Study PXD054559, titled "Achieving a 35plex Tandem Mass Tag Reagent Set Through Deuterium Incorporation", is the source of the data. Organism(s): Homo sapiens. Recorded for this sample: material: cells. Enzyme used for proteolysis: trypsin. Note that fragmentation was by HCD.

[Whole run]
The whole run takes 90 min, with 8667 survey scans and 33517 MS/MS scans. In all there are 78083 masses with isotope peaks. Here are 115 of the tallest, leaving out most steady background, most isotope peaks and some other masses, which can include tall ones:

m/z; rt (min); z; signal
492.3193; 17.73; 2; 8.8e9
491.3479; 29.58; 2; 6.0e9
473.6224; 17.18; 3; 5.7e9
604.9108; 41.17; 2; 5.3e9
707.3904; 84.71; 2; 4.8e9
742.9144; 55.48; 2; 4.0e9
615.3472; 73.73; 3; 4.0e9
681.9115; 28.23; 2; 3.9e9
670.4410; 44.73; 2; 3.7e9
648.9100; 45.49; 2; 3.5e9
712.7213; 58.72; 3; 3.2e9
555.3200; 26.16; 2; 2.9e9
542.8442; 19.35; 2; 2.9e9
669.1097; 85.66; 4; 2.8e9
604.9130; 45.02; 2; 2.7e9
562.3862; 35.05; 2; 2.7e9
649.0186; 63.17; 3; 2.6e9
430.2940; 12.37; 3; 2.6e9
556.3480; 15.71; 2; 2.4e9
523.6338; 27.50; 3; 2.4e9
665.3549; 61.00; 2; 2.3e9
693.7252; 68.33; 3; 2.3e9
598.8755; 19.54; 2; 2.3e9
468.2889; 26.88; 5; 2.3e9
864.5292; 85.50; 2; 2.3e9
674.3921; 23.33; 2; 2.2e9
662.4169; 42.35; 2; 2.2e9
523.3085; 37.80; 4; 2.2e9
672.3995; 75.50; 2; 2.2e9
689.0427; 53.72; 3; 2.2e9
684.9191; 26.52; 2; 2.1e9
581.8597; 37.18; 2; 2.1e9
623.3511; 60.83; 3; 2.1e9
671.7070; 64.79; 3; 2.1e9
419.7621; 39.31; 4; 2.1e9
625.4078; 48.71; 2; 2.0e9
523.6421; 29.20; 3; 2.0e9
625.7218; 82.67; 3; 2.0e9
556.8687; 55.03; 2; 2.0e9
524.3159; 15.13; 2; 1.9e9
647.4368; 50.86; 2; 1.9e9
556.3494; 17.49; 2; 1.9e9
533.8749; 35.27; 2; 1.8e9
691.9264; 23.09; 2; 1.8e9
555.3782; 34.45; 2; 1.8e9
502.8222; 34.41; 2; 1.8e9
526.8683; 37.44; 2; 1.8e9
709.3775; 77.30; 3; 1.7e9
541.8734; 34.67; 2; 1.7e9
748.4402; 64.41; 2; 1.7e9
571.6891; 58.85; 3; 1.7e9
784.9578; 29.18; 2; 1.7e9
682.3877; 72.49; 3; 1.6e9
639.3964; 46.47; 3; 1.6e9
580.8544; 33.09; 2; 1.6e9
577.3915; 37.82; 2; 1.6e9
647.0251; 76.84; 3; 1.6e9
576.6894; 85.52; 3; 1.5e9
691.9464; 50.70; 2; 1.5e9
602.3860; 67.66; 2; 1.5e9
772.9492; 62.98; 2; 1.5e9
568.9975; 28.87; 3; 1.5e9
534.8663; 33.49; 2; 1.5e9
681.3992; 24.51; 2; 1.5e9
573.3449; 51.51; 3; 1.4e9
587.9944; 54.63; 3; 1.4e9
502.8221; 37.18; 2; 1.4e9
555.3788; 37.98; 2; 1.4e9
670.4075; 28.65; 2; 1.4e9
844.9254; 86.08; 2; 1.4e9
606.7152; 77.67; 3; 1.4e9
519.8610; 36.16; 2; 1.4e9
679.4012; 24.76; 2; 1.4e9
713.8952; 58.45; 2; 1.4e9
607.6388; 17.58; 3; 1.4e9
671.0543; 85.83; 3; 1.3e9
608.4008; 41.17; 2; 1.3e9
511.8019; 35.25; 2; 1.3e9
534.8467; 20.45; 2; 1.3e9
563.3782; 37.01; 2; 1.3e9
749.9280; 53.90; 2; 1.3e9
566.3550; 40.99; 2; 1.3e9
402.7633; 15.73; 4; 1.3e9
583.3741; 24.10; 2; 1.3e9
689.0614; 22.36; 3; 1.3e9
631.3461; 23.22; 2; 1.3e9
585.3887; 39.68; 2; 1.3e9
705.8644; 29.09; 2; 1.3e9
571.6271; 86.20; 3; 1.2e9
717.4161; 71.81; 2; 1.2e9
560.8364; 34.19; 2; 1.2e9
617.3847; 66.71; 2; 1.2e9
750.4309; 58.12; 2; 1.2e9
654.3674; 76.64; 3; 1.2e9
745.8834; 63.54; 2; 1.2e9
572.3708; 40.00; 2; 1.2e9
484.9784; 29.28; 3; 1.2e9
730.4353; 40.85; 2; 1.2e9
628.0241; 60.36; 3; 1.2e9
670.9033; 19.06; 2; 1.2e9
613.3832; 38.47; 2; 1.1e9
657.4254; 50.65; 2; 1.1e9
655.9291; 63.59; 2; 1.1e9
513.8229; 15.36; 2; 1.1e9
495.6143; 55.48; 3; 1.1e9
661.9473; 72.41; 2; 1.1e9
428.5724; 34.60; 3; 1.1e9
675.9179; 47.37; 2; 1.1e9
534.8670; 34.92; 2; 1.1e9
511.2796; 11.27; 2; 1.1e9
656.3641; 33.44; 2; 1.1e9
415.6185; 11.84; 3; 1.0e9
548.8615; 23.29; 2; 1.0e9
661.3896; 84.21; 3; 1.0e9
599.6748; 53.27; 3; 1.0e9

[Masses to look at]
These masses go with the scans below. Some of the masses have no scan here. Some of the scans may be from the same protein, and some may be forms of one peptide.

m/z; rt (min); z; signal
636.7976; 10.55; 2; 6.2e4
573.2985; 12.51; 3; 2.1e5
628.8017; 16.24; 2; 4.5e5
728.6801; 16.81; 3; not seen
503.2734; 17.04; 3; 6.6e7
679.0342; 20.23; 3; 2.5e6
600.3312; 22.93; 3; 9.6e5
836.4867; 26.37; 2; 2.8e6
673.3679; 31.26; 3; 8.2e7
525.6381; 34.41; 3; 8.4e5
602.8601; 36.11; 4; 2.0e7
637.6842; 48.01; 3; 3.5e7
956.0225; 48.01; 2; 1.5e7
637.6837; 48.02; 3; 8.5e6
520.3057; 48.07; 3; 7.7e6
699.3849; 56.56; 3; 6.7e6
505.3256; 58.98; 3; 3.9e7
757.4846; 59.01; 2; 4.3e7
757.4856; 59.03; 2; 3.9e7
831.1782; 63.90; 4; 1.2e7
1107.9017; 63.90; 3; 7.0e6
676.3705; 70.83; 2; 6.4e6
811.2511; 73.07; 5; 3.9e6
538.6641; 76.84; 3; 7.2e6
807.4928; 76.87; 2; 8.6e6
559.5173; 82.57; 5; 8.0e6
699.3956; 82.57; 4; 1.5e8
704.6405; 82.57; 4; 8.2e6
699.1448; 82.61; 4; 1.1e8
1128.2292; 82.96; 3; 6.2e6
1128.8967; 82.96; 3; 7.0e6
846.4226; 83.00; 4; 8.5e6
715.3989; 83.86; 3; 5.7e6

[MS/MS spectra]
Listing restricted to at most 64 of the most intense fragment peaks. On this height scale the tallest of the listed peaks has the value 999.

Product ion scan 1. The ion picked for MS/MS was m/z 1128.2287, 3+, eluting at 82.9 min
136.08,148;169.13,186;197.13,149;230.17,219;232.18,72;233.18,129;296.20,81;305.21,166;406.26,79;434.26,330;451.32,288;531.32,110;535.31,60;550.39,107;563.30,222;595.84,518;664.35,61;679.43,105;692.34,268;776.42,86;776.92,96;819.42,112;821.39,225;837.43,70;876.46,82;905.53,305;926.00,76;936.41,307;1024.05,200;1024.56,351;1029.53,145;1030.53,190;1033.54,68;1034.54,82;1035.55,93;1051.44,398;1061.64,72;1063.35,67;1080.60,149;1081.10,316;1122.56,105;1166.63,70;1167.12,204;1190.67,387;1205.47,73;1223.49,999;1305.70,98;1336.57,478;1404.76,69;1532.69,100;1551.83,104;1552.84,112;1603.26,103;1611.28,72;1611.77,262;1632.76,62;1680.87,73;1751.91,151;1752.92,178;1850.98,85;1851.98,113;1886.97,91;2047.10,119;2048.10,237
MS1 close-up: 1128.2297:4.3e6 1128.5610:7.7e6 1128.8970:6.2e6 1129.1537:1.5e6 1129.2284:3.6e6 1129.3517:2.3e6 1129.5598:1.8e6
Ion assignments: y1 +K[TMTpro] = 451.32 | y2 +V = 550.39 | y3 +E = 679.43 | y5 +PE = 905.53 | y6 +R = 1061.64 | y6++ = 531.32 | y7 +E = 1190.67 | y7++ = 595.84 | y8 +D = 1305.70 | y9 +V = 1404.76 | y10 +F = 1551.83 | y10++ = 776.42 | y11 +E = 1680.87 | y12 +A = 1751.91 | y12++ = 876.46 | y13 +V = 1850.98 | y13++ = 926.00 | y15 +PV = 2047.10 | y15++ = 1024.05 | y16++ +L = 1080.60 | y18++ +GD = 1166.63 | b1 +[TMTpro]-E = 434.26 | b2 +E = 563.30 | b3 +E = 692.34 | b4 +E = 821.39 | b5 +D = 936.41 | b6 +D = 1051.44 | b8 +GD = 1223.49 | b9 +L = 1336.57 | b11 +PV = 1532.69 | b8-H2O = 1205.47 | a1 = 406.26 | a2 = 535.31 | a3 = 664.35 | prec-NH3+++ = 1122.56 | internal-PV-CO = 169.13 | internal-PV = 197.13 | internal-PVV = 296.20 | cleaved tag = 305.21 | y10++ iso1 = 776.92 | y15++ iso1 = 1024.56 | y16++ iso1 = 1081.10 | y10 iso1 = 1552.84 | y12 iso1 = 1752.92 | y13 iso1 = 1851.98 | y15 iso1 = 2048.10
Possible peptides:
1. [TMTpro]-EEEEDDGDLPVVAEFVDERPEEVK[TMTpro], probability 0.99
Protein: BUD13 homolog (BUD13, Q9BRD0)

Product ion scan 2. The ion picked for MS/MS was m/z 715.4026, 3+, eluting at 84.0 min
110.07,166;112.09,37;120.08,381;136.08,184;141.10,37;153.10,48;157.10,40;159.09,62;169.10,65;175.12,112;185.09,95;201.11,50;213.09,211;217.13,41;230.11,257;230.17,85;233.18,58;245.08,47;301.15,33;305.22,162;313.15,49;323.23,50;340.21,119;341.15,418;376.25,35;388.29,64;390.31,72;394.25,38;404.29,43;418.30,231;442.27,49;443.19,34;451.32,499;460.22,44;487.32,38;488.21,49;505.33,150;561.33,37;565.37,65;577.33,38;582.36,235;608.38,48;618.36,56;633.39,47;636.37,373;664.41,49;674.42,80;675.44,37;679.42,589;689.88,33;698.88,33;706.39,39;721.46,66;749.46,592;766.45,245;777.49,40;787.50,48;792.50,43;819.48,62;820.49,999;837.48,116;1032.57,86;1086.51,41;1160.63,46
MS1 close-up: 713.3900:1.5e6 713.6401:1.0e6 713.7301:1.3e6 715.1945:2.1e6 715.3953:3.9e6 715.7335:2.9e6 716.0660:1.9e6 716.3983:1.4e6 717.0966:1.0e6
Ion assignments: y1 +K[TMTpro] = 451.32 | y2 +M = 582.36 | y3 +P = 679.42 | y3++ = 340.21 | y4 +S = 766.45 | y5 +A = 837.48 | b1 +[TMTpro]-I = 418.30 | b2 +S = 505.33 | b3 +M = 636.37 | b4 +L = 749.46 | b5 +A = 820.49 | b7 +PD = 1032.57 | b8 +Q = 1160.63 | b2-H2O = 487.32 | b3-H2O = 618.36 | a1 = 390.31 | a3 = 608.38 | a4 = 721.46 | a5 = 792.50 | internal-AP-CO = 141.10 | internal-SP-CO = 157.10 | internal-AP = 169.10 | internal-SP = 185.09 | internal-PD = 213.09 | internal-PDQ = 341.15 | internal-PDQF = 488.21 | imm. F = 120.08 | cleaved tag = 305.22
Possible peptides:
1. [TMTpro]-ISMLAPDQFASPMK[TMTpro], probability 0.90
Protein: Sister chromatid cohesion protein PDS5 homolog A (PDS5A, Q29RF7)

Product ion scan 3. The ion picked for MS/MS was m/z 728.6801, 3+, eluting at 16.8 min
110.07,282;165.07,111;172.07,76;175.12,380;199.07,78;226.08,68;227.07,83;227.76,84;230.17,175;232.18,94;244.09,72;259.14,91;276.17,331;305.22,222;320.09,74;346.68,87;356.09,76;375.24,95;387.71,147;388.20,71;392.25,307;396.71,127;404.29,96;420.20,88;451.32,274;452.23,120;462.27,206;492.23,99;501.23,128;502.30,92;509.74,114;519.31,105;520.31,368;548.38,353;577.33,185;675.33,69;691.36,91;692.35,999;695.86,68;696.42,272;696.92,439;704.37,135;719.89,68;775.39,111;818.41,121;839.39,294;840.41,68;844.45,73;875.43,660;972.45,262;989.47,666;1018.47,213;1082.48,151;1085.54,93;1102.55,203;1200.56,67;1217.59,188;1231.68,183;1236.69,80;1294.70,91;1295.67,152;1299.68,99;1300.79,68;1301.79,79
Ion assignments: y1 +R = 175.12 | y2 +T = 276.17 | y3 +V = 375.24 | y4 +S = 462.27 | y6 +NQ = 704.37 | y7 +N = 818.41 | y8 +G = 875.43 | y9 +N = 989.47 | y11 +DL = 1217.59 | b1 +[TMTpro]-S = 392.25 | b2 +Q = 520.31 | b3 +G = 577.33 | b4 +D = 692.35 | b5 +M[Oxidation] = 839.39 | b7 +QD = 1082.48 | y2-NH3 = 259.14 | y9-NH3 = 972.45 | y10-NH3 = 1085.54 | y11-NH3 = 1200.56 | b2-H2O = 502.30 | b4-NH3 = 675.33 | b5-CH4SO = 775.39 | b7-CH4SO = 1018.47 | internal-NG = 172.07 | internal-QD = 244.09 | internal-GDM[Oxidation] = 320.09 | cleaved tag = 305.22
Possible peptides:
1. [TMTpro]-SQGDM[Oxidation]QDLNGNNQSVTR, probability 0.99
Protein: Signal transducer and activator of transcription 3 (STAT3, P40763)

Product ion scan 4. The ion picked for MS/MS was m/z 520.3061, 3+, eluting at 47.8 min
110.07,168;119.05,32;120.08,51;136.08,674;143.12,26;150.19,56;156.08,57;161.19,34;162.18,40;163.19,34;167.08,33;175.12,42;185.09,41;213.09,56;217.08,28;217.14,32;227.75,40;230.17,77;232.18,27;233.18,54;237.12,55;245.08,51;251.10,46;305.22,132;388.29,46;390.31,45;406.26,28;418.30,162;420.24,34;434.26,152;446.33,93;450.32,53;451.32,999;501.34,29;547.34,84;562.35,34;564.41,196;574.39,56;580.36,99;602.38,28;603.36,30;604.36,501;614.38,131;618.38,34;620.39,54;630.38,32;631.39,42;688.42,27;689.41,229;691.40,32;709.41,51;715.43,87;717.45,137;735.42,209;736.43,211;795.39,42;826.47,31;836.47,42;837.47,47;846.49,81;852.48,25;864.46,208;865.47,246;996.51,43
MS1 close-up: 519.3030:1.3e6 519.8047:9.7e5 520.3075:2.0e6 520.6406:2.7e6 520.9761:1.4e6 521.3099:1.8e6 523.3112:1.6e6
Ion assignments: y1 +K[TMTpro] = 451.32 | y2 +I = 564.41 | b1 +[TMTpro]-I = 418.30 | b3 +TT = 620.39 | b4 +D = 735.42 | b5 +E = 864.46 | b2-H2O = 501.34 | b3-H2O = 602.38 | a1 = 390.31 | a5 = 836.47 | cleaved tag = 305.22
Possible peptides:
1. [TMTpro]-ITTDEMIK[TMTpro], probability 0.99
Protein: Sister chromatid cohesion protein PDS5 homolog A (PDS5A, Q29RF7)
Likely also present: [TMTpro]-ELGLETYK[TMTpro]/3 at m/z 520.98, with b2 = 547.34 | b3 = 604.36 | y2 = 614.38 | y3 = 715.43 | b4 = 717.45 | b5 = 846.49

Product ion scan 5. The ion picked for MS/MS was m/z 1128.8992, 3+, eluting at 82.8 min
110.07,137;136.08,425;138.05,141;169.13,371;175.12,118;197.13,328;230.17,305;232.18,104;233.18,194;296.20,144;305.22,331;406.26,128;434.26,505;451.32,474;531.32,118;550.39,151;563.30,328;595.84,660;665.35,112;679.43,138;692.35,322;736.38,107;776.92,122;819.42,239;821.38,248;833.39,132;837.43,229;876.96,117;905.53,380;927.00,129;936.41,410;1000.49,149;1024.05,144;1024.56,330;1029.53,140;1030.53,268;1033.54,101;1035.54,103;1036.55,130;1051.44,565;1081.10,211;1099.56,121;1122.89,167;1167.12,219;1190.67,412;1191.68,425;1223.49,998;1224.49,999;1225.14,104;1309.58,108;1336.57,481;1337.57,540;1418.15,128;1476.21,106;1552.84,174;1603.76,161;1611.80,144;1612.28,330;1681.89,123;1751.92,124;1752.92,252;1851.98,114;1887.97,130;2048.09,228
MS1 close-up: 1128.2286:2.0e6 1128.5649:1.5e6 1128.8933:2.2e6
Ion assignments: y1 +K[TMTpro] = 451.32 | y2 +V = 550.39 | y3 +E = 679.43 | y5 +PE = 905.53 | y6++ +R = 531.32 | y7 +E = 1190.67 | y7++ = 595.84 | y12 = 1751.92 | y15++ +PVV = 1024.05 | b1 +[TMTpro]-E = 434.26 | b2 +E = 563.30 | b3 +E = 692.35 | b4 +E = 821.38 | b5 +D = 936.41 | b6 +D = 1051.44 | b8 +GD = 1223.49 | b9 +L = 1336.57 | a1 = 406.26 | internal-PV-CO = 169.13 | internal-PV = 197.13 | internal-PVV = 296.20 | cleaved tag = 305.22 | y15++ iso1 = 1024.56 | y7 iso1 = 1191.68 | b8 iso1 = 1224.49 | b9 iso1 = 1337.57 | y12 iso1 = 1752.92
Possible peptides:
1. [TMTpro]-EEEEDDGDLPVVAEFVDERPEEVK[TMTpro] with an M+2 precursor, probability 0.99
Protein: BUD13 homolog (BUD13, Q9BRD0)

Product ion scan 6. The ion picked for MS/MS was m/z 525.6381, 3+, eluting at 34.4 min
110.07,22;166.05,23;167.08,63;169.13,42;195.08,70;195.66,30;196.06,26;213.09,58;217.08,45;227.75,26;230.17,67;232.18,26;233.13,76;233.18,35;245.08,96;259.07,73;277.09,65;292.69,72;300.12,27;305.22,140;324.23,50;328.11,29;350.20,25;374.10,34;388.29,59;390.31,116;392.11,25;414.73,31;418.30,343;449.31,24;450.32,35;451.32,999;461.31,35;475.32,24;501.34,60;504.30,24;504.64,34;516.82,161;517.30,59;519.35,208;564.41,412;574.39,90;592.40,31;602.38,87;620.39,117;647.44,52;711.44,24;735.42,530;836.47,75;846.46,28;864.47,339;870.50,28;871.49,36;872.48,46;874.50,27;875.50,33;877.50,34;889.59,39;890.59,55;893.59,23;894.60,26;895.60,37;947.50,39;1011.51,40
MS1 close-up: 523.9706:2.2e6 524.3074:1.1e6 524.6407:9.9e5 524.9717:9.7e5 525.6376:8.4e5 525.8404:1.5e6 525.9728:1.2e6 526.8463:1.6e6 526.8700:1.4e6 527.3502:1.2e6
Against scan 4, the neutral mass is about 16.00 Da heavier. Shared peaks include that scan's b1, b3, b4, b5, y1 and y2.
Ion assignments: y1 +K[TMTpro] = 451.32 | y2 +I = 564.41 | y3 +M[Oxidation] = 711.44 | b1 +[TMTpro]-I = 418.30 | b2 +T = 519.35 | b3 +T = 620.39 | b4 +D = 735.42 | b5 +E = 864.47 | b6 +M[Oxidation] = 1011.51 | y3-CH4SO = 647.44 | b2-H2O = 501.34 | b3-H2O = 602.38 | b5-H2O = 846.46 | b6-CH4SO = 947.50 | a1 = 390.31 | a3 = 592.40 | a5 = 836.47 | prec-CH4SO+++ = 504.30 | internal-TD = 217.08 | internal-DE = 245.08 | internal-EM[Oxidation]-H2O = 259.07 | internal-EM[Oxidation] = 277.09 | internal-DEM[Oxidation]-H2O = 374.10 | internal-DEM[Oxidation] = 392.11 | cleaved tag = 305.22 | prec-CH4SO+++ iso1 = 504.64
Possible peptides:
1. [TMTpro]-ITTDEM[Oxidation]IK[TMTpro], probability 0.99
Protein: Sister chromatid cohesion protein PDS5 homolog A (PDS5A, Q29RF7)

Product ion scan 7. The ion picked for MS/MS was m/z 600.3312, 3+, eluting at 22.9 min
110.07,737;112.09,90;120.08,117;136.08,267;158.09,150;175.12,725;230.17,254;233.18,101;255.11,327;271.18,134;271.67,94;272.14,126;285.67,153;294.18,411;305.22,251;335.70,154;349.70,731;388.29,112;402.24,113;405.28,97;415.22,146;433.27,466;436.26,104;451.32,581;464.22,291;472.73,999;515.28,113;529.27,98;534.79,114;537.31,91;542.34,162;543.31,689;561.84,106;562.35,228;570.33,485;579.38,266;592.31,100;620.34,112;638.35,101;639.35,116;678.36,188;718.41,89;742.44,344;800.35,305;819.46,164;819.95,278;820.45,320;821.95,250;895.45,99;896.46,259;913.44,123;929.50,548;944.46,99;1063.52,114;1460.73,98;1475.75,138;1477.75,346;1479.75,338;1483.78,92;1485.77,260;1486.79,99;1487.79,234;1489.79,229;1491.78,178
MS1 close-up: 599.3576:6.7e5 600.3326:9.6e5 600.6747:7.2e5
Ion assignments: y1 +K[TMTpro] = 451.32 | y2 +Q = 579.38 | y3 +Y = 742.44 | b1 +[TMTpro]-Q = 433.27 | b2 +H = 570.33 | b2++ = 285.67 | b3++ +Q = 349.70 | b4++ +M = 415.22 | b5 +D = 944.46 | b5++ = 472.73 | b6++ +I = 529.27 | y2-NH3 = 562.35 | b5-NH3++ = 464.22 | a1 = 405.28 | a2 = 542.34 | imm. H = 110.07 | imm. Y = 136.08 | cleaved tag = 305.22
Possible peptides:
1. [TMTpro]-QHQMDIYQK[TMTpro], probability 0.99
Protein: Transketolase (TKT, P29401)

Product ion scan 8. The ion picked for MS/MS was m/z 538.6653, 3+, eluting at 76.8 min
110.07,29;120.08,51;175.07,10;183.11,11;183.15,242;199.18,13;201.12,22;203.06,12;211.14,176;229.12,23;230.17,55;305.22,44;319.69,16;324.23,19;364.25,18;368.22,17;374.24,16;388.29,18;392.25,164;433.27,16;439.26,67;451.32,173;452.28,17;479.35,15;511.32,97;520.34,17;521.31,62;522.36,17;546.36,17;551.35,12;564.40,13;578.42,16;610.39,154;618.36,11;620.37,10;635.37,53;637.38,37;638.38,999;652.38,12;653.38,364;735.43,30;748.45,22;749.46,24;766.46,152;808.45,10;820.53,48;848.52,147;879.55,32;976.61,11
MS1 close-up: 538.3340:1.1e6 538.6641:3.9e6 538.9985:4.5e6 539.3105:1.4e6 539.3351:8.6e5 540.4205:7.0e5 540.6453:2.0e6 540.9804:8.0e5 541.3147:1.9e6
Ion assignments: y1 +K[TMTpro] = 451.32 | y3 +DS = 653.38 | y4 +L = 766.46 | y5 +L = 879.55 | y6 +P = 976.61 | b1 +[TMTpro]-S = 392.25 | b3 +FV = 638.38 | b4 +P = 735.43 | b5 +L = 848.52 | y2-H2O = 520.34 | y3-H2O = 635.37 | y4-H2O = 748.45 | b2-H2O = 521.31 | b3-H2O = 620.37 | a1 = 364.25 | a2 = 511.32 | a3 = 610.39 | a5 = 820.53 | internal-DS-CO = 175.07 | internal-PL-CO = 183.15 | internal-LD-CO = 201.12 | internal-DS = 203.06 | internal-PL = 211.14 | internal-LD = 229.12 | internal-PLL = 324.23 | internal-PLLD = 439.26 | imm. F = 120.08 | cleaved tag = 305.22
Possible peptides:
1. [TMTpro]-SFVPLLDSK[TMTpro], probability 0.99
Protein: Cytoplasmic dynein 2 intermediate chain 1 (DYNC2I1, Q8WVS4)

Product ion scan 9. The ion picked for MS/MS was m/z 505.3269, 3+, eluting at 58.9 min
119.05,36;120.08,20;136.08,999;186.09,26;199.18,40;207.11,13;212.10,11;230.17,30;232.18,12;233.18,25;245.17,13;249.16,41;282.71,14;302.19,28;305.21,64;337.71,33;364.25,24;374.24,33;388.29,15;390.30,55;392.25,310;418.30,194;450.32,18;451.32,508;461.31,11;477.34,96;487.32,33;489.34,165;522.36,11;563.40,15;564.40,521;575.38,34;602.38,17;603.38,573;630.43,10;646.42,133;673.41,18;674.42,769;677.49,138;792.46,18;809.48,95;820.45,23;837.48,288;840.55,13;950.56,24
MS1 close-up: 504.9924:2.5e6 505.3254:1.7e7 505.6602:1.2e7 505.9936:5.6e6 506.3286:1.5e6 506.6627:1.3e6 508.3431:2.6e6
Ion assignments: y1 +K[TMTpro] = 451.32 | y2 +I = 564.40 | y2++ = 282.71 | y3 +I = 677.49 | y4 +Y = 840.55 | b1 +[TMTpro]-I = 418.30 | b2 +A = 489.34 | b3 +N = 603.38 | b4 +A = 674.42 | b5 +Y = 837.48 | b6 +I = 950.56 | b5-NH3 = 820.45 | a1 = 390.30 | a3 = 575.38 | a4 = 646.42 | a5 = 809.48 | internal-AN = 186.09 | imm. Y = 136.08 | cleaved tag = 305.21
Possible peptides:
1. [TMTpro]-IANAYIIK[TMTpro], probability 0.99
Protein: Regulator of microtubule dynamics protein 1 (RMDN1, Q96DB5)

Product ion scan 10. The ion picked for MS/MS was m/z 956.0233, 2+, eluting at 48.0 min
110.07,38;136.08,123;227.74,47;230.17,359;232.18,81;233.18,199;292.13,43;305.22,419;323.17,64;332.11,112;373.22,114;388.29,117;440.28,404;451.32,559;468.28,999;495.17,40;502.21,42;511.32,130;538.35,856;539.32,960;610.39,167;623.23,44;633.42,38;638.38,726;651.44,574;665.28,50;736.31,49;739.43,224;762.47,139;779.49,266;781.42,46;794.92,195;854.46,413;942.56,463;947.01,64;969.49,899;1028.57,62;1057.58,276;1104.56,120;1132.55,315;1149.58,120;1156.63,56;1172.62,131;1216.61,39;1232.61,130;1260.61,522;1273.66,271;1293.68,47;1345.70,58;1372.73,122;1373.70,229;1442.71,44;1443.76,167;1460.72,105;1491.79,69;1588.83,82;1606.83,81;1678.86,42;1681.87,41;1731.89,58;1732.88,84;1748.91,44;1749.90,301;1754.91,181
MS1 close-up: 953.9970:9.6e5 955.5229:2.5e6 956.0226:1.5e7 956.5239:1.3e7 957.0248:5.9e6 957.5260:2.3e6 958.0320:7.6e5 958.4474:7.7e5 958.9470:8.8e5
Ion assignments: y1 +K[TMTpro] = 451.32 | y2 +S = 538.35 | y3 +L = 651.44 | y4 +Q = 779.49 | y5 +Y = 942.56 | y6 +D = 1057.58 | y7 +D = 1172.62 | y8 +T = 1273.66 | y9 +V = 1372.73 | y10 +A = 1443.76 | b1 +[TMTpro]-Y = 468.28 | b2 +A = 539.32 | b3 +V = 638.38 | b4 +T = 739.43 | b5 +D = 854.46 | b6 +D = 969.49 | b7 +Y = 1132.55 | b8 +Q = 1260.61 | b9 +L = 1373.70 | b10 +S = 1460.72 | y3-H2O = 633.42 | y4-NH3 = 762.47 | b10-H2O = 1442.71 | a1 = 440.28 | a2 = 511.32 | a3 = 610.39 | a7 = 1104.56 | a8 = 1232.61 | a9 = 1345.70 | prec-H2O++ = 947.01 | internal-YQ = 292.13 | internal-TDD = 332.11 | internal-TDDY = 495.17 | imm. Y = 136.08 | cleaved tag = 305.22
Possible peptides:
1. [TMTpro]-YAVTDDYQLSK[TMTpro], probability 0.99
Protein: MAP kinase-activated protein kinase 3 (MAPKAPK3, Q16644)

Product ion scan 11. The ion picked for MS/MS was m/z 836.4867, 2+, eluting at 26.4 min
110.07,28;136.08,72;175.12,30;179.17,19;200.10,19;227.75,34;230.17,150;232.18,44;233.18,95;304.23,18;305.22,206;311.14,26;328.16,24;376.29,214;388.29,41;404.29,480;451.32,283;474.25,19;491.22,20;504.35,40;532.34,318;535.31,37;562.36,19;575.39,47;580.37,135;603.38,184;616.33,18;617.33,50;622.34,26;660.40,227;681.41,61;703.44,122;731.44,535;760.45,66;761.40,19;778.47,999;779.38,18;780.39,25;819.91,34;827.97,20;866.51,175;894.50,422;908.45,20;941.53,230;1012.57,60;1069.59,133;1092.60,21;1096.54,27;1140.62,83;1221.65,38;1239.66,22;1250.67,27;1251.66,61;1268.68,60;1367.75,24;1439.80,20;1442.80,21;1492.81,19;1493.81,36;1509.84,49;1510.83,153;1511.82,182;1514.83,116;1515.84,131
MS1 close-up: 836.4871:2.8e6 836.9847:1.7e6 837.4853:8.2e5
Ion assignments: y1 +K[TMTpro] = 451.32 | y2 +E = 580.37 | y3 +T = 681.41 | y4 +P = 778.47 | y5 +Y = 941.53 | y6 +A = 1012.57 | y7 +G = 1069.59 | y8 +A = 1140.62 | y9 +Q = 1268.68 | b1 +[TMTpro]-V = 404.29 | b2 +Q = 532.34 | b3 +A = 603.38 | b4 +G = 660.40 | b5 +A = 731.44 | b6 +Y = 894.50 | b8 +PT = 1092.60 | b9 +E = 1221.65 | y2-H2O = 562.36 | y4-H2O = 760.45 | y9-H2O = 1250.67 | y9-NH3 = 1251.66 | a1 = 376.29 | a2 = 504.35 | a3 = 575.39 | a5 = 703.44 | a6 = 866.51 | prec-NH3++ = 827.97 | internal-QA = 200.10 | internal-QAGA = 328.16 | imm. Y = 136.08 | cleaved tag = 305.22
Possible peptides:
1. [TMTpro]-VQAGAYPTEK[TMTpro], probability 0.99
Protein: Neuroguidin (NGDN, Q8NEJ9)

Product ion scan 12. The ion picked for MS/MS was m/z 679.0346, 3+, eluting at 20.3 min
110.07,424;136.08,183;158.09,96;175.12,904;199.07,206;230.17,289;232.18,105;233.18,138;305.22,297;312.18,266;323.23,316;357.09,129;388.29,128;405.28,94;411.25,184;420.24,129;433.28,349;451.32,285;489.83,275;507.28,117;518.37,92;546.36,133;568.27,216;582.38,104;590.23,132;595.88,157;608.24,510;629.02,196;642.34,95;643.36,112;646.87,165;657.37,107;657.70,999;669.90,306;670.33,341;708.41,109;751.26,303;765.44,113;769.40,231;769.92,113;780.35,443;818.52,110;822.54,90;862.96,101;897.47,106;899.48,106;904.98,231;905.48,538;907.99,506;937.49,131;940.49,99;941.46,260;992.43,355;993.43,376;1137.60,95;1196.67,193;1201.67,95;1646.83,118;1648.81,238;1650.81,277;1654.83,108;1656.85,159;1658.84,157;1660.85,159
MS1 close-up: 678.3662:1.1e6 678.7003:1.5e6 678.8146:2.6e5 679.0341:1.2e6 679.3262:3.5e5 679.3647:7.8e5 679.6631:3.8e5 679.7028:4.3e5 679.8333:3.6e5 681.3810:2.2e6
Ion assignments: y1 +R = 175.12 | y4 +TYE = 568.27 | b1 +[TMTpro]-Q = 433.28 | b2 +I = 546.36 | b3++ +K[TMTpro] = 489.83 | b5++ +PD = 595.88 | y1-NH3 = 158.09 | y6-CH4SO = 780.35 | y8-CH4SO = 992.43 | a1 = 405.28 | a2 = 518.37 | prec-CH4SO+++ = 657.37 | imm. Y = 136.08 | cleaved tag = 305.22 | prec-CH4SO+++ iso1 = 657.70 | y8-CH4SO iso1 = 993.43
Possible peptides:
1. [TMTpro]-QIK[TMTpro]PDM[Oxidation]ETYER with an M+1 precursor, probability 0.99
Protein: Pre-mRNA-splicing factor SYF2 (SYF2, O95926)

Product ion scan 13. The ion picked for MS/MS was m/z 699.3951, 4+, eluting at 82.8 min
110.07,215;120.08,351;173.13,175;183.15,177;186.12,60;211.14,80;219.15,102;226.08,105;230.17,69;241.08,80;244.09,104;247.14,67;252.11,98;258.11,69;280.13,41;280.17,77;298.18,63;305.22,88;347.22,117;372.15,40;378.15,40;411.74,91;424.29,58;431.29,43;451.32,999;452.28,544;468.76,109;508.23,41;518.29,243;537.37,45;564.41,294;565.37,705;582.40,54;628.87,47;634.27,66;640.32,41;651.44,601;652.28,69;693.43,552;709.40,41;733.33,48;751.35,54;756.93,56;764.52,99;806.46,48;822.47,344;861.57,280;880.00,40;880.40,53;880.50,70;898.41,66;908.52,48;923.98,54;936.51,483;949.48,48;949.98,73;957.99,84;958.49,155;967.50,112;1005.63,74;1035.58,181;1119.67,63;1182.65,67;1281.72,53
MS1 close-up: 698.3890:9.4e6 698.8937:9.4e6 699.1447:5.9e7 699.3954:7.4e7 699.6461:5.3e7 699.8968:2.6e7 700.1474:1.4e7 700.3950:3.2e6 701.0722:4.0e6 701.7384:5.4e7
Ion assignments: y1 +K[TMTpro] = 451.32 | y2 +I = 564.41 | y3 +S = 651.44 | y4 +L = 764.52 | y5 +P = 861.57 | y5++ = 431.29 | y7 +GS = 1005.63 | y8 +N = 1119.67 | y9++ +H = 628.87 | y12++ +AAN = 756.93 | y13++ +V = 806.46 | y14++ +F = 880.00 | b1 +[TMTpro]-F = 452.28 | b2 +I = 565.37 | b3 +Q = 693.43 | b4 +E = 822.47 | b5 +N = 936.51 | b6 +V = 1035.58 | b7 +F = 1182.65 | b8 +V = 1281.72 | b15-H2O++ = 957.99 | b15-NH3++ = 958.49 | a1 = 424.29 | a2 = 537.37 | a5 = 908.52 | internal-PL-CO = 183.15 | internal-PL = 211.14 | internal-VF-CO = 219.15 | internal-EN-H2O = 226.08 | internal-EN = 244.09 | internal-VF = 247.14 | internal-NH = 252.11 | internal-QE = 258.11 | internal-SPL-H2O = 280.17 | internal-SPL = 298.18 | internal-QEN = 372.15 | imm. H = 110.07 | imm. F = 120.08 | cleaved tag = 305.22 | y14++ iso1 = 880.50
Possible peptides:
1. [TMTpro]-FIQENVFVAANHNGSPLSIK[TMTpro] with an M+1 precursor, probability 0.99
Protein: Uridine 5'-monophosphate synthase (UMPS, P11172)

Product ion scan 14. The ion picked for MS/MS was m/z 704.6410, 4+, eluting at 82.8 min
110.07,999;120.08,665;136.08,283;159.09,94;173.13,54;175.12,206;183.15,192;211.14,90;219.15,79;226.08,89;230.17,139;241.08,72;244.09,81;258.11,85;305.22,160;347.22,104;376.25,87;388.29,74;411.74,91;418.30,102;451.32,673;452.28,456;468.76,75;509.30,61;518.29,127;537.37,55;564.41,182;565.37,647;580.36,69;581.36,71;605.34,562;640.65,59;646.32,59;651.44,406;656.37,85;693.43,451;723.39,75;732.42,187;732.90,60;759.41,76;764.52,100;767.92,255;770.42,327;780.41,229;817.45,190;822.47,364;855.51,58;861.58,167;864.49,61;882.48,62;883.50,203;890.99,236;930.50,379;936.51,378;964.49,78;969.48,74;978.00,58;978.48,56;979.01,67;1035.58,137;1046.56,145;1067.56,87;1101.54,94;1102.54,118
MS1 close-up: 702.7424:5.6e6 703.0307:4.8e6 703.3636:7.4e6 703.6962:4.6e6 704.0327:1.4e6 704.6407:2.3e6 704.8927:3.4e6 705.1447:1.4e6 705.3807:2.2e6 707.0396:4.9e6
Ion assignments: -
Possible peptides: unassigned

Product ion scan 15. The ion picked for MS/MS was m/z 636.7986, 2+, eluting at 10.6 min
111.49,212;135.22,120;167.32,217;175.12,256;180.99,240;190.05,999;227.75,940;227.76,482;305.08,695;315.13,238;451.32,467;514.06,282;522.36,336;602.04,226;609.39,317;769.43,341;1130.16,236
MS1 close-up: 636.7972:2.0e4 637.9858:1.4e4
Ion assignments: y1 +K[TMTpro] = 451.32 | y2 +A = 522.36 | y3 +S = 609.39 | y4 +C[Carbamidomethyl] = 769.43 | b1 +[Acetyl]-M[Oxidation] = 190.05 | b2 +D = 305.08 | internal-DAQ = 315.13
Possible peptides:
1. [Acetyl]-M[Oxidation]DAQC[Carbamidomethyl]SAK[TMTpro], probability 0.99
Protein: Choline-phosphate cytidylyltransferase A (PCYT1A, P49585)

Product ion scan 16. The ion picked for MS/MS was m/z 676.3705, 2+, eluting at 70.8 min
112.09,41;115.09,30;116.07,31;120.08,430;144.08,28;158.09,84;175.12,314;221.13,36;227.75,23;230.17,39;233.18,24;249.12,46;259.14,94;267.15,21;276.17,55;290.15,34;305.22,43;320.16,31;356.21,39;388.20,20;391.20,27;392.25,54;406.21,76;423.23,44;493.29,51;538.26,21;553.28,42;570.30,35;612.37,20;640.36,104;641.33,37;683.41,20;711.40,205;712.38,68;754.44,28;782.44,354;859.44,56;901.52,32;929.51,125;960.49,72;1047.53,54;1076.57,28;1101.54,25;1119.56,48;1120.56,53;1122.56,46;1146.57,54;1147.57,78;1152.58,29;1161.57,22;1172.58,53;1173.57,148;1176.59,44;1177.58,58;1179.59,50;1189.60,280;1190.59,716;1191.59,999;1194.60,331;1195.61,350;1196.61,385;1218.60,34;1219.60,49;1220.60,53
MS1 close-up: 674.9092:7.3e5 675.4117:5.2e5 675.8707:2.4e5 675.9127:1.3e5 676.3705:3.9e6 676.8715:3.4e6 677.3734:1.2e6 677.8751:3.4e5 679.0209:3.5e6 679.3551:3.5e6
Ion assignments: y1 +R = 175.12 | y2 +T = 276.17 | y3 +F = 423.23 | y4 +F = 570.30 | y5 +A = 641.33 | y6 +A = 712.38 | y7 +F = 859.44 | y8 +T = 960.49 | b1 +[TMTpro]-S = 392.25 | b2 +T = 493.29 | b3 +F = 640.36 | b4 +A = 711.40 | b5 +A = 782.44 | b6 +F = 929.51 | b7 +F = 1076.57 | y1-NH3 = 158.09 | y2-NH3 = 259.14 | y3-NH3 = 406.21 | y4-NH3 = 553.28 | a3 = 612.37 | a4 = 683.41 | a5 = 754.44 | internal-FAA = 290.15 | internal-TFA = 320.16 | internal-TFAA = 391.20 | imm. R-NH3 = 112.09 | imm. F = 120.08 | cleaved tag = 305.22
Possible peptides:
1. [TMTpro]-STFAAFFTR, probability 0.99
Protein: Transketolase (TKT, P29401)

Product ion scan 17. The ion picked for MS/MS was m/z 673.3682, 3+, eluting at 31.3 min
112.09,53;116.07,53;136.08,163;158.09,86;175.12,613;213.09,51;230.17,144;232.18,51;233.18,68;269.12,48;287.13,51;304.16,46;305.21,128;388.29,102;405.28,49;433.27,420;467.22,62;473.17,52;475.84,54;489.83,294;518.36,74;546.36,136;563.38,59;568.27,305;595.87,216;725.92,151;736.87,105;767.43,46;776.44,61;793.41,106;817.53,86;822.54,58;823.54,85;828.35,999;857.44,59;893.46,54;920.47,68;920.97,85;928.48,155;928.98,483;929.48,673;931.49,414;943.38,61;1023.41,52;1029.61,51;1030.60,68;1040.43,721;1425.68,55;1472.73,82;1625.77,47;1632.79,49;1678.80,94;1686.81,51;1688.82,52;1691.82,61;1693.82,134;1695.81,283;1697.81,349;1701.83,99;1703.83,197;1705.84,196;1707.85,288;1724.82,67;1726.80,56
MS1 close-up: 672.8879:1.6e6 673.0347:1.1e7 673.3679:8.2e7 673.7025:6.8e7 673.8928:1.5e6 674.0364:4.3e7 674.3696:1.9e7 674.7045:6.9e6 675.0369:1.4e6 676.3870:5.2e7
Ion assignments: y1 +R = 175.12 | y2 +E = 304.16 | y3 +Y = 467.22 | y4 +T = 568.27 | y6 +ME = 828.35 | y7 +D = 943.38 | y8 +P = 1040.43 | y9 +K[TMTpro] = 1472.73 | y9++ = 736.87 | y10++ +I = 793.41 | b1 +[TMTpro]-Q = 433.27 | b2 +I = 546.36 | b3++ +K[TMTpro] = 489.83 | b5++ +PD = 595.87 | b7++ +ME = 725.92 | b8++ +T = 776.44 | y1-NH3 = 158.09 | y2-NH3 = 287.13 | y8-NH3 = 1023.41 | b8-H2O++ = 767.43 | a1 = 405.28 | a2 = 518.36 | internal-PD = 213.09 | internal-PDME = 473.17 | imm. R-NH3 = 112.09 | imm. Y = 136.08 | cleaved tag = 305.21
Possible peptides:
1. [TMTpro]-QIK[TMTpro]PDMETYER, probability 0.99
Protein: Pre-mRNA-splicing factor SYF2 (SYF2, O95926)

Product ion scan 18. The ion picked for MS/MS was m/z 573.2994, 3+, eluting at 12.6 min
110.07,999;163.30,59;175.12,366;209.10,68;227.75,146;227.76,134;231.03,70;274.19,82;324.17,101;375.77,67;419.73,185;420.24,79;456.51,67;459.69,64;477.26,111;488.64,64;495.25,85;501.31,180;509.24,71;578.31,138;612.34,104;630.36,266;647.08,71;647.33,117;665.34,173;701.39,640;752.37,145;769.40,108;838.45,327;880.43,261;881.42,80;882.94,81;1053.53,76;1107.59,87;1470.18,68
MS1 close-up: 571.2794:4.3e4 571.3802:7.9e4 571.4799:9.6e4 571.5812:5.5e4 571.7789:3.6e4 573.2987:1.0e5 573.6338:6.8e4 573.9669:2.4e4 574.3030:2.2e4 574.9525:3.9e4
Ion assignments: y1 +R = 175.12 | y2 +V = 274.19 | y4 +NL = 501.31 | y5 +E = 630.36 | y6 +A = 701.39 | y7 +H = 838.45 | y7++ = 419.73 | y9 +SQ = 1053.53 | b1 +[TMTpro]-D = 420.24 | b2 +G = 477.26 | b3 +T = 578.31 | b4 +S = 665.34 | b5 +S = 752.37 | b6 +Q = 880.43 | b7++ +H = 509.24 | y5-H2O = 612.34 | b4-H2O = 647.33 | internal-HA = 209.10 | imm. H = 110.07
Possible peptides:
1. [TMTpro]-DGTSSQHAENLVR, probability 0.99
Protein: Cytoplasmic dynein 2 intermediate chain 1 (DYNC2I1, Q8WVS4)

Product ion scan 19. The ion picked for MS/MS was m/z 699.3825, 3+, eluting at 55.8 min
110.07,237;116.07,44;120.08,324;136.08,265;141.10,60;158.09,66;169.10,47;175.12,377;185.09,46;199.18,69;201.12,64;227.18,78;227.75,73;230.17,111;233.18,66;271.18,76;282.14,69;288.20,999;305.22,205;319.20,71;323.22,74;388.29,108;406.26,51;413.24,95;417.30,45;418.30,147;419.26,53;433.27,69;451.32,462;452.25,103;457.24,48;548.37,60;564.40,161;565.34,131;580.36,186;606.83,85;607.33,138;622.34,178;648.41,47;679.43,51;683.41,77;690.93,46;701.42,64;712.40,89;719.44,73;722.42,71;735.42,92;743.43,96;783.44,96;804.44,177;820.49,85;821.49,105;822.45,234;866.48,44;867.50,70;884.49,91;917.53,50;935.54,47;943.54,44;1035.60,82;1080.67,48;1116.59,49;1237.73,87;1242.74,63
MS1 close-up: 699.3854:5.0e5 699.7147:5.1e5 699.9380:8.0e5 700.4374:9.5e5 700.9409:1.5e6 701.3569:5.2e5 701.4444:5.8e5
Ion assignments: y1 +K[TMTpro] = 451.32 | y2 +E = 580.36 | y3 +Y = 743.43 | y8++ = 606.83 | b1 +[TMTpro]-M[Oxidation] = 452.25 | b2 +L = 565.34 | b3 +F = 712.40 | b4 +A = 783.44 | b5 +T = 884.49 | b3-CH4SO = 648.41 | b4-CH4SO = 719.44 | b5-CH4SO = 820.49 | b5-H2O = 866.48 | internal-PPS = 282.14 | imm. F = 120.08 | imm. Y = 136.08 | cleaved tag = 305.22
Possible peptides:
1. [TMTpro]-M[Oxidation]LFATPPSSTYEK[TMTpro], probability 0.99
Protein: Regulator of microtubule dynamics protein 1 (RMDN1, Q96DB5)

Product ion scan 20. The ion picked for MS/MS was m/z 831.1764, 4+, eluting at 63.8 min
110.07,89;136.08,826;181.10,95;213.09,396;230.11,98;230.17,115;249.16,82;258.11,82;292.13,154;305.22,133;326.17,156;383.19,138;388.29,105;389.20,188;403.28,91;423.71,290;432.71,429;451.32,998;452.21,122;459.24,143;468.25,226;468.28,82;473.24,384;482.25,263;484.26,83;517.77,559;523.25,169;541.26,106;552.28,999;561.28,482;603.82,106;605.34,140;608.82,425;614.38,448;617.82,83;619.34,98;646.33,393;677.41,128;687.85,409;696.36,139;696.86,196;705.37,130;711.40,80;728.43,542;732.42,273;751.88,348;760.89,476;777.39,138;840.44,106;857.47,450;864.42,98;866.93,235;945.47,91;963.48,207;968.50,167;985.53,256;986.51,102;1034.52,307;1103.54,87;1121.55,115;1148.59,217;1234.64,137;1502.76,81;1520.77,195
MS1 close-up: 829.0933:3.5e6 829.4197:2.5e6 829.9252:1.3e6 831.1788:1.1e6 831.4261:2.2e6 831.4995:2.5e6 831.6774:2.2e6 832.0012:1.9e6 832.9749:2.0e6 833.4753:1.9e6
Ion assignments: y1 +K[TMTpro] = 451.32 | y2 +Y = 614.38 | y3 +N = 728.43 | y4 +E = 857.47 | y5 +Q = 985.53 | y6 +Y = 1148.59 | b1 +[TMTpro]-Y = 468.28 | b2 +H = 605.34 | b4 +GD = 777.39 | b4++ = 389.20 | b5 +S = 864.42 | b5++ = 432.71 | b6 +V = 963.48 | b6++ = 482.25 | b7 +A = 1034.52 | b7++ = 517.77 | b8 +S = 1121.55 | b8++ = 561.28 | b9 +L = 1234.64 | b9++ = 617.82 | b10++ +G = 646.33 | b11++ +T = 696.86 | b12 +Q = 1520.77 | b12++ = 760.89 | b14++ +PD = 866.93 | y3-NH3 = 711.40 | y4-NH3 = 840.44 | y5-NH3 = 968.50 | y5-H2O++ = 484.26 | b5-H2O++ = 423.71 | b6-H2O = 945.47 | b6-H2O++ = 473.24 | b8-H2O = 1103.54 | b8-H2O++ = 552.28 | b9-H2O++ = 608.82 | b11-H2O++ = 687.85 | b12-H2O = 1502.76 | b12-H2O++ = 751.88 | internal-PD = 213.09 | internal-TQ = 230.11 | internal-QE = 258.11 | internal-YQ = 292.13 | internal-PDL = 326.17 | internal-PDLG = 383.19 | internal-PDLGSA = 541.26 | imm. H = 110.07 | imm. Y = 136.08 | cleaved tag = 305.22
Possible peptides:
1. [TMTpro]-YHGDSVASLGTQPDLGSALYQENYK[TMTpro], probability 0.99
Protein: Methylcrotonoyl-CoA carboxylase beta chain, mitochondrial (MCCC2, Q9HCC0)

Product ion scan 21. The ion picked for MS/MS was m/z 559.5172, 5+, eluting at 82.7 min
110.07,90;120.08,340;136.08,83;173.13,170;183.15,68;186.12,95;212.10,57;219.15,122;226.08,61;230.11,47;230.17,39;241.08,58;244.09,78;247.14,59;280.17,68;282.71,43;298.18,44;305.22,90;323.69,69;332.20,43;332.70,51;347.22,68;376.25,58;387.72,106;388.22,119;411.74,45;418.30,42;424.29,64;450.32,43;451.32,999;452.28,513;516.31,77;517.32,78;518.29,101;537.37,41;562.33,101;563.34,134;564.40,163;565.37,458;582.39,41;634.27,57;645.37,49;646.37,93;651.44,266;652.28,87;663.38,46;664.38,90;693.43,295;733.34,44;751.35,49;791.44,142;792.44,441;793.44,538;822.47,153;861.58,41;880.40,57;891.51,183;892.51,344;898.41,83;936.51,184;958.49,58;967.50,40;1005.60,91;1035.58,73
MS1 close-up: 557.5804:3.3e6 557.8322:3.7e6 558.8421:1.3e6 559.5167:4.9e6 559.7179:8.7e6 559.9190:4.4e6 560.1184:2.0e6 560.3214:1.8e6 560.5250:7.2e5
Ion assignments: y1 +K[TMTpro] = 451.32 | y2 +I = 564.40 | y2++ = 282.71 | y3 +S = 651.44 | y5 +PL = 861.58 | b1 +[TMTpro]-F = 452.28 | b2 +I = 565.37 | b3 +Q = 693.43 | b4 +E = 822.47 | b5 +N = 936.51 | b6 +V = 1035.58 | b15-NH3++ = 958.49 | a1 = 424.29 | a2 = 537.37 | internal-VF-CO = 219.15 | internal-EN-H2O = 226.08 | internal-EN = 244.09 | internal-VF = 247.14 | internal-SPL-H2O = 280.17 | internal-SPL = 298.18 | imm. H = 110.07 | imm. F = 120.08 | cleaved tag = 305.22
Possible peptides:
1. [TMTpro]-FIQENVFVAANHNGSPLSIK[TMTpro], probability 0.99
Protein: Uridine 5'-monophosphate synthase (UMPS, P11172)

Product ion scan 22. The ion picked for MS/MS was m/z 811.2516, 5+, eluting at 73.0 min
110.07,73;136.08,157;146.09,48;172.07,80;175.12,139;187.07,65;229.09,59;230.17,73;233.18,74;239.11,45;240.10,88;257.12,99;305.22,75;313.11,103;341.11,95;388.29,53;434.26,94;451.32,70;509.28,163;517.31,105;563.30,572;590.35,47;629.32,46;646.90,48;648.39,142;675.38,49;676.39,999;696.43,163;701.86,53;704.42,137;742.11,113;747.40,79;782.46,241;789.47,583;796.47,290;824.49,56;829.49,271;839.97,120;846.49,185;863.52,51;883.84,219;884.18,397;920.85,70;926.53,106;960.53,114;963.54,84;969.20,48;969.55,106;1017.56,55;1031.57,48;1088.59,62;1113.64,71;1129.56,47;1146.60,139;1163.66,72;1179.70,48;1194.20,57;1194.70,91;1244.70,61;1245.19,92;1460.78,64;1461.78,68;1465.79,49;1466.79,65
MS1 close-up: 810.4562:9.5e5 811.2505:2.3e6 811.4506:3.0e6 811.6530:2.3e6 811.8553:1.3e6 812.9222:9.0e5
Ion assignments: y1 +R = 175.12 | y5 = 517.31 | y7 +TE = 747.40 | y8 +K[TMTpro] = 1179.70 | y8++ = 590.35 | y9++ +I = 646.90 | y10++ +V = 696.43 | y12++ +GD = 782.46 | y13++ +D = 839.97 | y14+++ +K[TMTpro] = 704.42 | y15+++ +L = 742.11 | y16++ +Y = 1194.20 | y16+++ = 796.47 | y17+++ +V = 829.49 | y18+++ +Y = 883.84 | y19+++ +Q = 926.53 | b1 +[TMTpro]-E = 434.26 | b2 +E = 563.30 | b3 +I = 676.39 | b4 +I = 789.47 | b5 +G = 846.49 | b6 +N = 960.53 | b7 +G = 1017.56 | b8 +E = 1146.60 | y6-NH3 = 629.32 | b8-NH3 = 1129.56 | a3 = 648.39 | internal-GN = 172.07 | internal-GE = 187.07 | internal-GNG = 229.09 | internal-QQ = 257.12 | internal-YLK[TMTpro]D = 824.49 | imm. Y = 136.08 | cleaved tag = 305.22 | y18+++ iso1 = 884.18 | y16++ iso1 = 1194.70
Possible peptides:
1. [TMTpro]-EEIIGNGEQQYVYLK[TMTpro]DGDVIK[TMTpro]TEGATLR with an M+1 precursor, probability 0.99
Protein: Endoribonuclease LACTB2 (LACTB2, Q53H82)

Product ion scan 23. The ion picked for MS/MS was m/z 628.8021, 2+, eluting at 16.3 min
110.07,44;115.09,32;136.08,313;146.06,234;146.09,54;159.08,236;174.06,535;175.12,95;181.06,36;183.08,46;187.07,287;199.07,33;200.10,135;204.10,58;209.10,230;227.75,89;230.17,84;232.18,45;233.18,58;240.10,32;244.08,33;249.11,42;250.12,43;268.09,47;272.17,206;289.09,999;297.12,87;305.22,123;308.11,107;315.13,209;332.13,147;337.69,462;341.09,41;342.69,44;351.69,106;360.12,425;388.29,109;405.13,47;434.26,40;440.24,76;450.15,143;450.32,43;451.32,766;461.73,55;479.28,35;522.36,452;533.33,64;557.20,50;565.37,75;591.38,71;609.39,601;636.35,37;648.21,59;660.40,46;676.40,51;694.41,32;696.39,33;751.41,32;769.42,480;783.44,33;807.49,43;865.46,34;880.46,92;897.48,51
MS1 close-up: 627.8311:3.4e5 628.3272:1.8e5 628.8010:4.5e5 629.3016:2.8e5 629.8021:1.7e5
Against scan 15, this peptide measures about 15.99 Da lighter. Recurring here: that scan's y1, y2, y3 and y4. Shifted by that mass: that scan's b1 to 174.06, b2 to 289.09.
Ion assignments: y1 +K[TMTpro] = 451.32 | y2 +A = 522.36 | y3 +S = 609.39 | y4 +C[Carbamidomethyl] = 769.42 | y5 +Q = 897.48 | b1 +[Acetyl]-M = 174.06 | b2 +D = 289.09 | b3 +A = 360.12 | b5 +QC[Carbamidomethyl] = 648.21 | y3-H2O = 591.38 | y4-H2O = 751.41 | y5-NH3 = 880.46 | y5-H2O++ = 440.24 | a1 = 146.06 | a3 = 332.13 | internal-SA = 159.08 | internal-DA = 187.07 | internal-AQ = 200.10 | internal-DAQ = 315.13 | cleaved tag = 305.22
Possible peptides:
1. [Acetyl]-MDAQC[Carbamidomethyl]SAK[TMTpro], probability 0.99
Protein: Choline-phosphate cytidylyltransferase A (PCYT1A, P49585)

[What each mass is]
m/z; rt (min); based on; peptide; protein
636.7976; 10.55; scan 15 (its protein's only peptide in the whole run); [Acetyl]-M[Oxidation]DAQC[Carbamidomethyl]SAK[TMTpro]; PCYT1A (rests on one peptide)
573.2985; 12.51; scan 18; [TMTpro]-DGTSSQHAENLVR; DYNC2I1
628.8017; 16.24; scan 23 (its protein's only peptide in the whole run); [Acetyl]-MDAQC[Carbamidomethyl]SAK[TMTpro]; PCYT1A (rests on one peptide)
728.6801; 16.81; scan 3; [TMTpro]-SQGDM[Oxidation]QDLNGNNQSVTR; STAT3
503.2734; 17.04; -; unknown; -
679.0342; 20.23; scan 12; [TMTpro]-QIK[TMTpro]PDM[Oxidation]ETYER with an M+1 precursor; SYF2
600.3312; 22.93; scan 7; [TMTpro]-QHQMDIYQK[TMTpro]; TKT
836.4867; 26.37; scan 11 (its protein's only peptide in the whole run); [TMTpro]-VQAGAYPTEK[TMTpro]; NGDN (rests on one peptide)
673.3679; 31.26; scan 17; [TMTpro]-QIK[TMTpro]PDMETYER; SYF2
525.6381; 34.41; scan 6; [TMTpro]-ITTDEM[Oxidation]IK[TMTpro]; PDS5A
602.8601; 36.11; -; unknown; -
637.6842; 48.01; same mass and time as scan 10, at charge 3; [TMTpro]-YAVTDDYQLSK[TMTpro]; MAPKAPK3
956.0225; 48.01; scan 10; [TMTpro]-YAVTDDYQLSK[TMTpro]; MAPKAPK3
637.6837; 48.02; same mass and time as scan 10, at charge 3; [TMTpro]-YAVTDDYQLSK[TMTpro]; MAPKAPK3
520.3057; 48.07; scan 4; [TMTpro]-ITTDEMIK[TMTpro]; PDS5A
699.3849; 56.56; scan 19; [TMTpro]-M[Oxidation]LFATPPSSTYEK[TMTpro]; RMDN1
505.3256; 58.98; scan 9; [TMTpro]-IANAYIIK[TMTpro]; RMDN1
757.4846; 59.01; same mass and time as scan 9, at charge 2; [TMTpro]-IANAYIIK[TMTpro]; RMDN1
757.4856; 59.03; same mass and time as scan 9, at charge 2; [TMTpro]-IANAYIIK[TMTpro]; RMDN1
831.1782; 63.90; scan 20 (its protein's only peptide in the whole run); [TMTpro]-YHGDSVASLGTQPDLGSALYQENYK[TMTpro]; MCCC2 (rests on one peptide)
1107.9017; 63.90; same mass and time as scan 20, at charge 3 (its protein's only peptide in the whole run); [TMTpro]-YHGDSVASLGTQPDLGSALYQENYK[TMTpro]; MCCC2 (rests on one peptide)
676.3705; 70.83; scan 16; [TMTpro]-STFAAFFTR; TKT
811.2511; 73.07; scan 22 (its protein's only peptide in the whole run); [TMTpro]-EEIIGNGEQQYVYLK[TMTpro]DGDVIK[TMTpro]TEGATLR with an M+1 precursor; LACTB2 (rests on one peptide)
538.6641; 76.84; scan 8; [TMTpro]-SFVPLLDSK[TMTpro]; DYNC2I1
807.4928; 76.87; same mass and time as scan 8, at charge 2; [TMTpro]-SFVPLLDSK[TMTpro]; DYNC2I1
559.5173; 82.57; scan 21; [TMTpro]-FIQENVFVAANHNGSPLSIK[TMTpro]; UMPS
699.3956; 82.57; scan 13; [TMTpro]-FIQENVFVAANHNGSPLSIK[TMTpro] with an M+1 precursor; UMPS
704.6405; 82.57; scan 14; unknown; -
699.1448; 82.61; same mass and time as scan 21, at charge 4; [TMTpro]-FIQENVFVAANHNGSPLSIK[TMTpro]; UMPS
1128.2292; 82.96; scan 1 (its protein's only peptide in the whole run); [TMTpro]-EEEEDDGDLPVVAEFVDERPEEVK[TMTpro]; BUD13 (rests on one peptide)
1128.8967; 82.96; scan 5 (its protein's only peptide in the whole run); [TMTpro]-EEEEDDGDLPVVAEFVDERPEEVK[TMTpro] with an M+2 precursor; BUD13 (rests on one peptide)
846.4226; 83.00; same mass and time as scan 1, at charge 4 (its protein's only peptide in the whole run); [TMTpro]-EEEEDDGDLPVVAEFVDERPEEVK[TMTpro]; BUD13 (rests on one peptide)
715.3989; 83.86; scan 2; [TMTpro]-ISMLAPDQFASPMK[TMTpro]; PDS5A

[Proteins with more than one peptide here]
- Scans 2, 4 and 6: 2 peptides of Sister chromatid cohesion protein PDS5 homolog A (PDS5A, Q29RF7). These scans cover residues 36-43 and 783-796 of its 1337 residues.
- Scans 7 and 16: 2 peptides of Transketolase (TKT, P29401). These scans cover residues 196-204 and 387-395 of its 623 residues.
- Scans 8 and 18: 2 peptides of Cytoplasmic dynein 2 intermediate chain 1 (DYNC2I1, Q8WVS4). These scans cover residues 307-319 and 667-675 of its 1066 residues.
- Scans 9 and 19: 2 peptides of Regulator of microtubule dynamics protein 1 (RMDN1, Q96DB5). These scans cover residues 184-191 and 231-243 of its 314 residues.